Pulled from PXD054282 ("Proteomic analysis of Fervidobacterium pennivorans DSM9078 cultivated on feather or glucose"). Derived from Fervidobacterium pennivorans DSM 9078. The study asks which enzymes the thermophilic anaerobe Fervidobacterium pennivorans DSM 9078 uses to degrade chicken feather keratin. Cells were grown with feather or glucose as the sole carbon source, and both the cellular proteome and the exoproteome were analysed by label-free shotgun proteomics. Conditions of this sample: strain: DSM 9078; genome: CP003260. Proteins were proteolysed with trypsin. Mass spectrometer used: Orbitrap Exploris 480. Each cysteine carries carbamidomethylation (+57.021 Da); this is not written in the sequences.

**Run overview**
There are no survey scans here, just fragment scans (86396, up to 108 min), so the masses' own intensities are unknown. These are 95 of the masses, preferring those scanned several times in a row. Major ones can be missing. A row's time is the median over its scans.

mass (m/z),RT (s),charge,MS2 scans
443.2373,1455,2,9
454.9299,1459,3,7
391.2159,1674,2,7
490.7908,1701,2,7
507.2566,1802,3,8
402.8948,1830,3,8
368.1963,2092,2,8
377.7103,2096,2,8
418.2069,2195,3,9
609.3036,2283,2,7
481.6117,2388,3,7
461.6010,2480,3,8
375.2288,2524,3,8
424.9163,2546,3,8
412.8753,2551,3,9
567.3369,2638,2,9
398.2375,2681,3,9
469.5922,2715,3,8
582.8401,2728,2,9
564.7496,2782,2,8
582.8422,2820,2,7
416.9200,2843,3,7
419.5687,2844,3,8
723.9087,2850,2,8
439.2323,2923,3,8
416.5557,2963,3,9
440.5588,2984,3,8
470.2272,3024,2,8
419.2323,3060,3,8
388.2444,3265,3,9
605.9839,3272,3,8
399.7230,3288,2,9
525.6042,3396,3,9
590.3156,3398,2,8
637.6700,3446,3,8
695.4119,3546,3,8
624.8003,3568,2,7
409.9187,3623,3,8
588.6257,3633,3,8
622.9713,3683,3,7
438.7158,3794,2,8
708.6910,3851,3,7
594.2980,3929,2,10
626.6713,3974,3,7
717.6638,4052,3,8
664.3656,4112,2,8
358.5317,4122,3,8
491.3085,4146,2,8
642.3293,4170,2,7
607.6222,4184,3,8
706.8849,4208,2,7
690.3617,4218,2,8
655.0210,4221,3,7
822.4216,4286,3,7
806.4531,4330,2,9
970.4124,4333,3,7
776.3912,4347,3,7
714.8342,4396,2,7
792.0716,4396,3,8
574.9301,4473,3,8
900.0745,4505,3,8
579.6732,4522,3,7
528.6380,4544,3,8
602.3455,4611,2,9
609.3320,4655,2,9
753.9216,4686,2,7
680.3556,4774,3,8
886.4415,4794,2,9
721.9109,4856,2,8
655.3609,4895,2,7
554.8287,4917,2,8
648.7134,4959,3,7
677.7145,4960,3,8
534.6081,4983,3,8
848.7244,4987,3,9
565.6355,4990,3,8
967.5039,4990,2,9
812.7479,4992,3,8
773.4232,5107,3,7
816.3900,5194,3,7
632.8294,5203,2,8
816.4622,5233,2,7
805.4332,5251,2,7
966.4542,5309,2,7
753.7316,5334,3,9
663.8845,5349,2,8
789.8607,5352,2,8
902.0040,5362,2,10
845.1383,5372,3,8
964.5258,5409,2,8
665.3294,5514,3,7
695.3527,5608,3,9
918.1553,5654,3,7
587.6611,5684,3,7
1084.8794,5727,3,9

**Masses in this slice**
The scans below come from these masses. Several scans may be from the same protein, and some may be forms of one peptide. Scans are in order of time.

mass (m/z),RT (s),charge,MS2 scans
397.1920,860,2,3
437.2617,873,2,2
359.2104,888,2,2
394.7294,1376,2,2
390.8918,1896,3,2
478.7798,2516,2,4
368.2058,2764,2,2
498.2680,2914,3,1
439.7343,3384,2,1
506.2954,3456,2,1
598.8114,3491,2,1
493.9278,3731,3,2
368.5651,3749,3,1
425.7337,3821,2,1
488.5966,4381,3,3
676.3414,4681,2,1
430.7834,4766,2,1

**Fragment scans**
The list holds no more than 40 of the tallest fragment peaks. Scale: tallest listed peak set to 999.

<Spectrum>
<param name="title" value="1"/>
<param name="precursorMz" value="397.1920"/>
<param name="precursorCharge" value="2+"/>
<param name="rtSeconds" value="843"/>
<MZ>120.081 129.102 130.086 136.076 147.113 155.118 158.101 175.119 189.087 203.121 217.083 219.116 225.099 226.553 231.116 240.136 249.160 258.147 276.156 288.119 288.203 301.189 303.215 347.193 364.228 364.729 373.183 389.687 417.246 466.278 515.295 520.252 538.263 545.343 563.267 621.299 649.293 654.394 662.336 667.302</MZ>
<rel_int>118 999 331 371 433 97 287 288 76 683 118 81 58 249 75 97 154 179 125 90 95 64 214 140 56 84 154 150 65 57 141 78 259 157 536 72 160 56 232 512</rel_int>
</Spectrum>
Identified fragments: {"147.113": "y1 +K", "276.156": "y2 +E", "347.193": "y3 +A", "563.267": "y5 +SE", "662.336": "y6 +V", "231.116": "b2 +MV", "129.102": "y1-H2O", "130.086": "y1-NH3", "258.147": "y2-H2O", "203.121": "a2", "288.119": "int SEA"}
Best candidate: MVSEAEK
How sure: 0.99
Also possible: none in contention

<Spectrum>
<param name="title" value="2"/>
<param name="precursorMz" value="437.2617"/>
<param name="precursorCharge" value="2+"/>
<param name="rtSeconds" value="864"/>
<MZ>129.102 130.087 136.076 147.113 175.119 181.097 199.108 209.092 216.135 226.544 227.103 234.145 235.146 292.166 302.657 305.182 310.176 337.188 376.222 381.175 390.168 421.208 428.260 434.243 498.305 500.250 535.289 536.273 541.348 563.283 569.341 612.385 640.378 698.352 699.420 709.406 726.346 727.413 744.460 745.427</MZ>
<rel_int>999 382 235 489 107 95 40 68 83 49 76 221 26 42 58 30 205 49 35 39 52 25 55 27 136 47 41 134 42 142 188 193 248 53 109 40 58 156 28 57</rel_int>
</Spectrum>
Identified fragments: {"147.113": "y1 +K", "234.145": "y2 +S", "305.182": "y3 +A", "376.222": "y4 +A", "498.305": "b4", "569.341": "b5 +A", "640.378": "b6 +A", "727.413": "b7 +S", "129.102": "y1-H2O", "130.087": "y1-NH3", "216.135": "y2-H2O", "709.406": "b7-H2O", "541.348": "a5", "612.385": "a6", "699.420": "a7", "428.260": "parent-H2O++"}
Best candidate: RLVEAASK
How sure: 0.99
Also possible: none in contention

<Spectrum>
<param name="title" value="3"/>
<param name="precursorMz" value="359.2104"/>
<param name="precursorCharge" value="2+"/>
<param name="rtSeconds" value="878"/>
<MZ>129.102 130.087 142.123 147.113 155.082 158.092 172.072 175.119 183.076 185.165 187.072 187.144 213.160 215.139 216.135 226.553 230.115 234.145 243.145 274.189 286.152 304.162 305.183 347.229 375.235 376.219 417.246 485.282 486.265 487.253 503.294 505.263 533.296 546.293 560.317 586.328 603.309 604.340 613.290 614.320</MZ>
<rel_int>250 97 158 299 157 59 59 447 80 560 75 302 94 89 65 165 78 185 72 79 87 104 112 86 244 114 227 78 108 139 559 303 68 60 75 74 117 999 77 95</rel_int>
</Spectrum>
Against scan 2, the neutral mass is about 156.10 Da lighter. The peaks in common include scan 2's y1, y2, y3 and y4.
Identified fragments: {"147.113": "y1 +K", "234.145": "y2 +S", "305.183": "y3 +A", "376.219": "y4 +A", "505.263": "y5 +E", "213.160": "b2 +LV", "129.102": "y1-H2O", "130.087": "y1-NH3", "216.135": "y2-H2O", "487.253": "y5-H2O", "185.165": "a2", "230.115": "int AAS"}
Best candidate: LVEAASK
How sure: 0.99
Also possible: none in contention

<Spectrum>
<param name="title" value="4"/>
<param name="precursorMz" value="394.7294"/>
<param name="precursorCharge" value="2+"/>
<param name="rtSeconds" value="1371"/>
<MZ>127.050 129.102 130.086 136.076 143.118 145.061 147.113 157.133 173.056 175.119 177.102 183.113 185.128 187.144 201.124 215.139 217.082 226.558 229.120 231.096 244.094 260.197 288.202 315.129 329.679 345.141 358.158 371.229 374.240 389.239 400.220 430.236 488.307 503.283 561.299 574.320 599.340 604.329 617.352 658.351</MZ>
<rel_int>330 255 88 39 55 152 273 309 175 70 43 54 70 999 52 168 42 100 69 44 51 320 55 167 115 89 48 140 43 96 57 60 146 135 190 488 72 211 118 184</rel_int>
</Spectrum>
Identified fragments: {"147.113": "y1 +K", "260.197": "y2 +I", "389.239": "y3 +E", "503.283": "y5 +GG", "574.320": "y6 +A", "215.139": "b2 +TL", "400.220": "b5 +AGG", "129.102": "y1-H2O", "130.086": "y1-NH3", "371.229": "y3-H2O", "187.144": "a2", "157.133": "int LA-CO", "185.128": "int LA", "244.094": "int GGE", "315.129": "int AGGE"}
Best candidate: TLAGGEIK
How sure: 0.95
Also possible: ALTENIK, 0.05
More than one sequence is compatible with the scan.

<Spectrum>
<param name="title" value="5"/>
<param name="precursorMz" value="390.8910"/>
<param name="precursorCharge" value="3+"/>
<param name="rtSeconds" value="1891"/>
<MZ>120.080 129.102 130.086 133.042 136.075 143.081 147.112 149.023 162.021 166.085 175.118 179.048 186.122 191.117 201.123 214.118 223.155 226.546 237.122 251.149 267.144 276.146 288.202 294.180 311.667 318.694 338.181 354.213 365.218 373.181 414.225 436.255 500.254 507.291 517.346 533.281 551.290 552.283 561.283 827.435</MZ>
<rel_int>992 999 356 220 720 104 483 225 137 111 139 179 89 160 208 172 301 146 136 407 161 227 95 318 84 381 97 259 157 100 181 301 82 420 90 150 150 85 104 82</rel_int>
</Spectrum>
Identified fragments: {"147.112": "y1 +K", "294.180": "y2 +F", "365.218": "y3 +A", "436.255": "y4 +A", "507.291": "y5 +A", "251.149": "b2 +HL", "551.290": "b5 +GKD", "276.146": "b5++", "129.102": "y1-H2O", "130.086": "y1-NH3", "533.281": "b5-H2O", "267.144": "b5-H2O++", "223.155": "a2", "143.081": "int AA", "186.122": "int GK", "214.118": "int AAA", "120.080": "immonium F"}
Best candidate: HLGKDIAAAFK
How sure: 0.99
Also possible: none in contention

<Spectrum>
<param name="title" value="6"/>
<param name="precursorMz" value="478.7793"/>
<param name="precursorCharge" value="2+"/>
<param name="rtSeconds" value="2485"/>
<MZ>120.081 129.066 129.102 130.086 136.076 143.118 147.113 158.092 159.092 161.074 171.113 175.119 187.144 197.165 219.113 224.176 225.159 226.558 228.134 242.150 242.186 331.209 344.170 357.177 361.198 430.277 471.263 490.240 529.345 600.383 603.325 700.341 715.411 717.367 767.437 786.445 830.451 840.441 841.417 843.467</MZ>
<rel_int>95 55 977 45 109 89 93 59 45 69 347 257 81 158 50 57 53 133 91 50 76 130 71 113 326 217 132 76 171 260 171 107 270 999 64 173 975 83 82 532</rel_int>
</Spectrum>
Identified fragments: {"175.119": "y1 +R", "331.209": "y3 +GV", "430.277": "y4 +V", "529.345": "y5 +V", "600.383": "y6 +A", "715.411": "y7 +D", "786.445": "y8 +A", "843.467": "y9 +G", "171.113": "b2 +LG", "242.150": "b3 +A", "357.177": "b4 +D", "158.092": "y1-NH3", "143.118": "a2"}
Best candidate: LGADAVVGVR
How sure: 0.99
Also possible: none in contention
Further peaks fit a co-eluting peptide: KLNLEWR, 2+, precursor 479.78. Ions: b2 242.186, y2 361.198, y3 490.240, y4 603.325, y5 717.367, y6 830.451

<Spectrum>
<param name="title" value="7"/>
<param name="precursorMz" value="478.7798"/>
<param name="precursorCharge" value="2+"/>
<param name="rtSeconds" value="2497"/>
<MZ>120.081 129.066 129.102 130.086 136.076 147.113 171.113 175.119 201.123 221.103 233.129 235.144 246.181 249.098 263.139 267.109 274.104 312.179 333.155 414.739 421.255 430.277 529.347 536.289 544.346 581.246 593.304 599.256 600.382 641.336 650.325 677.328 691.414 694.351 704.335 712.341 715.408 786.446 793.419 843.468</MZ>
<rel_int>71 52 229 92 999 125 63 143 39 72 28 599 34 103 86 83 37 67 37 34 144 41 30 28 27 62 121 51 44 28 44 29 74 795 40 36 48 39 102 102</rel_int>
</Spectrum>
The same precursor as scan 6 and at about the same time. Shared peaks include that scan's b2, y1, y4, y5, y6, y7, y8 and y9.
Identified fragments: {"175.119": "y1 +R", "430.277": "y4 +VGV", "529.347": "y5 +V", "600.382": "y6 +A", "715.408": "y7 +D", "786.446": "y8 +A", "843.468": "y9 +G", "171.113": "b2 +LG"}
Best candidate: LGADAVVGVR
How sure: 0.90
Also possible: none in contention

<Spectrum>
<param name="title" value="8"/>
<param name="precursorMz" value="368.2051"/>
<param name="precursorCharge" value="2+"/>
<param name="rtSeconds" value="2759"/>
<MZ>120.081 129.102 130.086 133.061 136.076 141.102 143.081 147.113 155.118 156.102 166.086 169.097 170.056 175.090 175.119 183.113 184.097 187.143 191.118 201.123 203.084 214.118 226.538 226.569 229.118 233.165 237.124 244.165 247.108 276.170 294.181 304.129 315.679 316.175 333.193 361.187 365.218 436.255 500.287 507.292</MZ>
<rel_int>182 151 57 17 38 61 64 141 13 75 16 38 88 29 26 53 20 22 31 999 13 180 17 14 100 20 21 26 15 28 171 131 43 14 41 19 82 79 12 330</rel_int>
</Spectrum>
Relative to scan 5, the neutral mass is about 435.26 Da lighter. Recurring here: scan 5's y1, y2, y3, y4 and y5.
Identified fragments: {"147.113": "y1 +K", "294.181": "y2 +F", "365.218": "y3 +A", "436.255": "y4 +A", "507.292": "y5 +A", "229.118": "b2 +DI", "129.102": "y1-H2O", "130.086": "y1-NH3", "276.170": "y2-H2O", "201.123": "a2", "143.081": "int AA", "214.118": "int AAA", "361.187": "int AAAF", "120.081": "immonium F"}
Best candidate: DIAAAFK
How sure: 0.99
Also possible: none in contention

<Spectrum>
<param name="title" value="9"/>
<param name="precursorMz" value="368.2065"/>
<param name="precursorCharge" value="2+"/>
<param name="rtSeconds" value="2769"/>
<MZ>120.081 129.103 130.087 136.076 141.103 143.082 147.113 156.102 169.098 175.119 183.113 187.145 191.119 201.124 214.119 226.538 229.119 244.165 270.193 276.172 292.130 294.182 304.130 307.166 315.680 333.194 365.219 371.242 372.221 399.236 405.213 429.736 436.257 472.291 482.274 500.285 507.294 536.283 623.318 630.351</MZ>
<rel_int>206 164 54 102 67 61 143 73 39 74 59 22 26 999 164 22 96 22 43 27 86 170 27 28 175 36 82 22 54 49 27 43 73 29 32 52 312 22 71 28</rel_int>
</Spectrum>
Same precursor as scan 8 and at about the same time. The peaks in common include scan 8's b2, y1, y2, y3, y4 and y5.
Identified fragments: {"147.113": "y1 +K", "294.182": "y2 +F", "365.219": "y3 +A", "436.257": "y4 +A", "507.294": "y5 +A", "229.119": "b2 +DI", "129.103": "y1-H2O", "130.087": "y1-NH3", "276.172": "y2-H2O", "201.124": "a2", "143.082": "int AA", "214.119": "int AAA", "120.081": "immonium F"}
Best candidate: DIAAAFK
How sure: 0.99
Also possible: none in contention

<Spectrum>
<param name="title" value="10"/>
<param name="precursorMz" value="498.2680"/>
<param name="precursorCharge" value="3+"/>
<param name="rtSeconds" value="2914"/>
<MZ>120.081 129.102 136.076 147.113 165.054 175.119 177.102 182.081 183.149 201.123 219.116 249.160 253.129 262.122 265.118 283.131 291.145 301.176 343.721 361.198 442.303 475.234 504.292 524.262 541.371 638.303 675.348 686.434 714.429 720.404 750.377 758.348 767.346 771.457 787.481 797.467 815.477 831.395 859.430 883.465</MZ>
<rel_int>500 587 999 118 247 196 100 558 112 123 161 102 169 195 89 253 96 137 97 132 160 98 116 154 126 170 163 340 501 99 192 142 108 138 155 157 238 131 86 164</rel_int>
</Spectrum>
Identified fragments: -
Best candidate: no peptide assigned

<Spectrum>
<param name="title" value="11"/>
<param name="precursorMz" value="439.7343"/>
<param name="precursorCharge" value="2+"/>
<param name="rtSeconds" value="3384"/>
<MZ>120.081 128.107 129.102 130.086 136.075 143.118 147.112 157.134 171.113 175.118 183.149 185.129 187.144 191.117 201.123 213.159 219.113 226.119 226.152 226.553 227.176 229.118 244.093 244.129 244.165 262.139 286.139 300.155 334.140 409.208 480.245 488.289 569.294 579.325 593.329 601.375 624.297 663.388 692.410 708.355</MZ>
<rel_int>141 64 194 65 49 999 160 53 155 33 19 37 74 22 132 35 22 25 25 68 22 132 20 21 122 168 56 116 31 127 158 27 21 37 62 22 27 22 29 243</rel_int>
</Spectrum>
Identified fragments: -
Best candidate: no peptide assigned

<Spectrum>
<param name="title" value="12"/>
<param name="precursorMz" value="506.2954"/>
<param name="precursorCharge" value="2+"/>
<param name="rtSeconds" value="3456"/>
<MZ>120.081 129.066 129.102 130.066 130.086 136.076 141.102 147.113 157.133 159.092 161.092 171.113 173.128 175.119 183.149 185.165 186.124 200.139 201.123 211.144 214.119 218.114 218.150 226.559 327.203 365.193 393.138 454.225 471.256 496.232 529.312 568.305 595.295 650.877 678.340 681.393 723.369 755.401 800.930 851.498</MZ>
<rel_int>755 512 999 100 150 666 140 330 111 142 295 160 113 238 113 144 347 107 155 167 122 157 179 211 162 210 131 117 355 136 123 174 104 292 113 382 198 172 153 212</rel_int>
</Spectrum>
Identified fragments: {"161.092": "y2 +AA", "218.114": "y3 +G", "471.256": "b4", "568.305": "b5 +P", "681.393": "b6 +L", "851.498": "b8 +IG", "454.225": "b4-NH3"}
Best candidate: DKINPLIGAA
How sure: 0.99
Also possible: none in contention

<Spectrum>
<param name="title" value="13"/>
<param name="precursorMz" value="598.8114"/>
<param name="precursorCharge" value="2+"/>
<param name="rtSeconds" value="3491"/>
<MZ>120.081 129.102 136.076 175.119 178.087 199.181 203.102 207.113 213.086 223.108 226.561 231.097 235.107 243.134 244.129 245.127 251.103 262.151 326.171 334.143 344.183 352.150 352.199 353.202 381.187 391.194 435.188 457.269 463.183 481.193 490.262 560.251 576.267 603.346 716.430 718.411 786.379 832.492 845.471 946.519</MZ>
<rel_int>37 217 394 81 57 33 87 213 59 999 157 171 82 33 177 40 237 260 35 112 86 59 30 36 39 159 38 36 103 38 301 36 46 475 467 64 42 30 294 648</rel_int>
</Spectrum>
Identified fragments: {"175.119": "y1 +R", "262.151": "y2 +S", "391.194": "y3 +E", "490.262": "y4 +V", "603.346": "y5 +L", "716.430": "y6 +L", "845.471": "y7 +E", "946.519": "y8 +T", "251.103": "b2 +SY", "352.150": "b3 +T", "481.193": "b4 +E", "245.127": "y2-NH3", "334.143": "b3-H2O", "463.183": "b4-H2O", "576.267": "b5-H2O", "223.108": "a2", "203.102": "int TE-CO", "213.086": "int TE-H2O", "231.097": "int TE", "243.134": "int EL", "326.171": "int TEL-H2O", "344.183": "int TEL", "136.076": "immonium Y"}
Best candidate: SYTELLVESR
How sure: 0.99
Also possible: none in contention

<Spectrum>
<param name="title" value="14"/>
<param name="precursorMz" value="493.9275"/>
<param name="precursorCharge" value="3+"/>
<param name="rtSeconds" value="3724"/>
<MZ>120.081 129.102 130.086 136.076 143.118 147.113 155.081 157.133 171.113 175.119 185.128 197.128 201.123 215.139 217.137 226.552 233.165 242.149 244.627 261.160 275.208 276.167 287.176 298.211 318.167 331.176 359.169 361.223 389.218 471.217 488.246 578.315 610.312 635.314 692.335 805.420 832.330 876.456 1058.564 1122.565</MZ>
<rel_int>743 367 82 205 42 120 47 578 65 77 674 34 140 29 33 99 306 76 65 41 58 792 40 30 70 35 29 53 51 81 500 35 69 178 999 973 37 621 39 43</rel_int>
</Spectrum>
Identified fragments: {"147.113": "y1 +K", "275.208": "y2 +K", "1122.565": "y9", "610.312": "y10++ +P", "261.160": "b2 +FI", "129.102": "y1-H2O", "130.086": "y1-NH3", "1058.564": "y9-CH4SO", "578.315": "y10-CH4SO++", "233.165": "a2", "359.169": "int PGGF", "120.081": "immonium F", "136.076": "immonium Y"}
Best candidate: FIPGGFM(ox)YYIKK
How sure: 0.90
Also possible: none in contention

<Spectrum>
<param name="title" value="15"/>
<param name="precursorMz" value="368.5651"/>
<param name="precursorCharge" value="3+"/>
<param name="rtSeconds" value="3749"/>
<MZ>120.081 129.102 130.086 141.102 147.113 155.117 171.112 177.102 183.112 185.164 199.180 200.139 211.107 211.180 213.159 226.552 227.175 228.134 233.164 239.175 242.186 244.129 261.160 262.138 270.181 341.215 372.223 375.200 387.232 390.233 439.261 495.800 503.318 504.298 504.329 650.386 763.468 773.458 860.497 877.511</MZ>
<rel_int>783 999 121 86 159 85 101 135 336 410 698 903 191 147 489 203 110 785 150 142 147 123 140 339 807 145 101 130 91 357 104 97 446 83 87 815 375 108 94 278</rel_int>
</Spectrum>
Identified fragments: {"147.113": "y1 +K", "262.138": "y2 +D", "390.233": "y3 +K", "503.318": "y4 +L", "650.386": "y5 +F", "763.468": "y6 +L", "877.511": "y7 +N", "439.261": "y7++", "495.800": "y8++ +L", "227.175": "b2 +LL", "341.215": "b3 +N", "129.102": "y1-H2O", "130.086": "y1-NH3", "244.129": "y2-H2O", "372.223": "y3-H2O", "199.180": "a2", "200.139": "int LN-CO", "228.134": "int LN", "233.164": "int LF-CO", "242.186": "int LK", "261.160": "int LF", "375.200": "int NLF", "120.081": "immonium F"}
Best candidate: LLNLFLKDK
How sure: 0.99
Also possible: none in contention

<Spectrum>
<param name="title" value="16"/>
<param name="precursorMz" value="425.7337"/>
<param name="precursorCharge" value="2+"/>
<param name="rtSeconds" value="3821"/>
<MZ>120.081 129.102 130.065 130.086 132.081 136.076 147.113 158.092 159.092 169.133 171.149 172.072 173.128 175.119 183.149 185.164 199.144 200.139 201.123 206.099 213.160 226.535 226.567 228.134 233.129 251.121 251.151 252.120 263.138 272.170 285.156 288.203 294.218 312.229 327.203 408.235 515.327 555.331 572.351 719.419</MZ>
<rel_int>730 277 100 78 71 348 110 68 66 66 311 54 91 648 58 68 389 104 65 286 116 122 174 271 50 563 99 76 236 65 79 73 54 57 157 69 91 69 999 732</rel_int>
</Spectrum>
Identified fragments: {"175.119": "y1 +R", "288.203": "y2 +L", "515.327": "y4 +NL", "572.351": "y5 +G", "719.419": "y6 +F", "158.092": "y1-NH3", "251.121": "a2", "172.072": "int GN", "200.139": "int NL-CO", "228.134": "int NL", "285.156": "int GNL", "120.081": "immonium F"}
Best candidate: MFGNLLR
How sure: 0.99
Also possible: none in contention

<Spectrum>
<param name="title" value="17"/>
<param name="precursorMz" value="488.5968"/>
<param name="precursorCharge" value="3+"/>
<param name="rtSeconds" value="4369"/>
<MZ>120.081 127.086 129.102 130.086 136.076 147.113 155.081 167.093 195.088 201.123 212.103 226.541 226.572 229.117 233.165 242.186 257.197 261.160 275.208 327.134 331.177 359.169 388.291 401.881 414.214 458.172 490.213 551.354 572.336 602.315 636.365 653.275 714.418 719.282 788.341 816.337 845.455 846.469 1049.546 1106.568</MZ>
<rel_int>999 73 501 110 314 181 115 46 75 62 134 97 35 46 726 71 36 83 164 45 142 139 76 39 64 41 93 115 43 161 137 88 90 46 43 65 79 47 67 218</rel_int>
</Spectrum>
Against scan 14, this peptide measures about 15.99 Da lighter. The peaks in common include that scan's b2, y1 and y2. Shifted by that mass, divided by the ion's charge: that scan's y9 to 1106.568, y10++ to 602.315.
Identified fragments: {"147.113": "y1 +K", "275.208": "y2 +K", "388.291": "y3 +I", "551.354": "y4 +Y", "714.418": "y5 +Y", "845.455": "y6 +M", "1049.546": "y8 +GF", "1106.568": "y9 +G", "602.315": "y10++ +P", "401.881": "y10+++", "261.160": "b2 +FI", "129.102": "y1-H2O", "130.086": "y1-NH3", "257.197": "y2-H2O", "233.165": "a2", "127.086": "int PG-CO", "155.081": "int PG", "212.103": "int PGG", "242.186": "int IK", "327.134": "int YY", "359.169": "int PGGF", "458.172": "int MYY", "490.213": "int PGGFM", "653.275": "int PGGFMY", "120.081": "immonium F", "136.076": "immonium Y"}
Best candidate: FIPGGFMYYIKK
How sure: 0.99
Also possible: none in contention

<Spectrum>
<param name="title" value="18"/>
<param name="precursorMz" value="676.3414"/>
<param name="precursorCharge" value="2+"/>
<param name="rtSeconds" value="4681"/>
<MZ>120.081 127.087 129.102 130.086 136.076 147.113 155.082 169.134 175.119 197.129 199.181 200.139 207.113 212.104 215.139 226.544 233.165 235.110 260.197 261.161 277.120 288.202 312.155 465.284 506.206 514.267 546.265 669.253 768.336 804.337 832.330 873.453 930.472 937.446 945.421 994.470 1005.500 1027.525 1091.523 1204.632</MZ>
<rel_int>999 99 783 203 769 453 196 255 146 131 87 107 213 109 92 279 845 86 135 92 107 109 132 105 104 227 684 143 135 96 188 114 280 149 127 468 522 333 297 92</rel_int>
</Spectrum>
Against scan 14, this peptide measures about 128.09 Da lighter. Shared peaks include that scan's b2 and y1. Moved by the same mass, divided by the ion's charge: that scan's y9 to 994.470 (y8 here), y10++ to 546.265 (y9++ here).
Identified fragments: {"147.113": "y1 +K", "260.197": "y2 +I", "937.446": "y7", "994.470": "y8 +G", "1091.523": "y9 +P", "546.265": "y9++", "261.161": "b2 +FI", "129.102": "y1-H2O", "130.086": "y1-NH3", "873.453": "y7-CH4SO", "930.472": "y8-CH4SO", "1027.525": "y9-CH4SO", "514.267": "y9-CH4SO++", "233.165": "a2", "127.087": "int PG-CO", "155.082": "int PG", "212.104": "int PGG", "506.206": "int PGGFM(ox)", "120.081": "immonium F", "136.076": "immonium Y"}
Best candidate: FIPGGFM(ox)YYIK
How sure: 0.99
Also possible: none in contention

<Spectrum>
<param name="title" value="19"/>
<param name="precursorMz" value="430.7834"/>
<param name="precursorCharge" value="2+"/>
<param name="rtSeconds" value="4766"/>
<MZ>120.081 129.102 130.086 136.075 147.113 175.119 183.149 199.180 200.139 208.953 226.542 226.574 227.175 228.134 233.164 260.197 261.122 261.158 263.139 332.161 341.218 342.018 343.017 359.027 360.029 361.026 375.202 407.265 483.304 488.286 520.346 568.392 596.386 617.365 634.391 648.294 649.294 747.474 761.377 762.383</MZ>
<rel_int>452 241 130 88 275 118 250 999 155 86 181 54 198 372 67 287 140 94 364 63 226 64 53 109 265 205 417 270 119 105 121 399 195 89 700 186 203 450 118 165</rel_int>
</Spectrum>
Compared with scan 15, this peptide measures about 243.12 Da lighter. Recurring here: scan 15's b2, b3 and y1. Moved by the same mass: scan 15's y4 to 260.197 (y2 here), y5 to 407.265 (y3 here), y6 to 520.346 (y4 here), y7 to 634.391 (y5 here).
Identified fragments: {"147.113": "y1 +K", "260.197": "y2 +L", "407.265": "y3 +F", "520.346": "y4 +L", "634.391": "y5 +N", "747.474": "y6 +L", "227.175": "b2 +LL", "341.218": "b3 +N", "129.102": "y1-H2O", "130.086": "y1-NH3", "617.365": "y5-NH3", "199.180": "a2", "200.139": "int LN-CO", "228.134": "int LN", "233.164": "int LF-CO", "261.158": "int LF", "375.202": "int NLF", "488.286": "int LNLF", "120.081": "immonium F"}
Best candidate: LLNLFLK
How sure: 0.99
Also possible: none in contention

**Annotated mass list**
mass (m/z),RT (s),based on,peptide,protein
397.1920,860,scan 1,MVSEAEK,UPF0145 protein Ferpe_0833 (H9UBQ6)
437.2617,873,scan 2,RLVEAASK,"Sodium ion-translocating decarboxylase, beta subunit (H9UDU9)"
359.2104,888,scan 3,LVEAASK,"Sodium ion-translocating decarboxylase, beta subunit (H9UDU9)"
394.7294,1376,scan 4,TLAGGEIK,UPF0145 protein Ferpe_0833 (H9UBQ6)
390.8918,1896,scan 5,HLGKDIAAAFK,UPF0145 protein Ferpe_0833 (H9UBQ6)
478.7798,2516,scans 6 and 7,LGADAVVGVR,UPF0145 protein Ferpe_0833 (H9UBQ6)
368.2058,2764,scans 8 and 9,DIAAAFK,UPF0145 protein Ferpe_0833 (H9UBQ6)
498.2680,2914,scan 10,unknown,-
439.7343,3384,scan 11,unknown,-
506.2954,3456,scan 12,DKINPLIGAA,"Sodium ion-translocating decarboxylase, beta subunit (H9UDU9)"
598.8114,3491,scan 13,SYTELLVESR,UPF0145 protein Ferpe_0833 (H9UBQ6)
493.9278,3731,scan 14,FIPGGFM(ox)YYIKK,"Sodium ion-translocating decarboxylase, beta subunit (H9UDU9)"
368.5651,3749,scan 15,LLNLFLKDK,"Sodium ion-translocating decarboxylase, beta subunit (H9UDU9)"
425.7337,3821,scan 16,MFGNLLR,"Sodium ion-translocating decarboxylase, beta subunit (H9UDU9)"
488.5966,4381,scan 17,FIPGGFMYYIKK,"Sodium ion-translocating decarboxylase, beta subunit (H9UDU9)"
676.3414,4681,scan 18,FIPGGFM(ox)YYIK,"Sodium ion-translocating decarboxylase, beta subunit (H9UDU9)"
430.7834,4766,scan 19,LLNLFLK,"Sodium ion-translocating decarboxylase, beta subunit (H9UDU9)"

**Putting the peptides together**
- Scans 1, 4, 5, 6, 7, 8, 9 and 13: 6 peptides of UPF0145 protein Ferpe_0833 (Ferpe_0833, H9UBQ6). These scans cover residues 30-58 and 65-81 of its 107 residues.
- Scans 2, 3, 12, 14, 15, 16, 17, 18 and 19: 8 peptides of Sodium ion-translocating decarboxylase, beta subunit (Ferpe_1633, H9UDU9). These scans cover residues 76-87, 243-249, 256-263 and 315-331 of its 384 residues.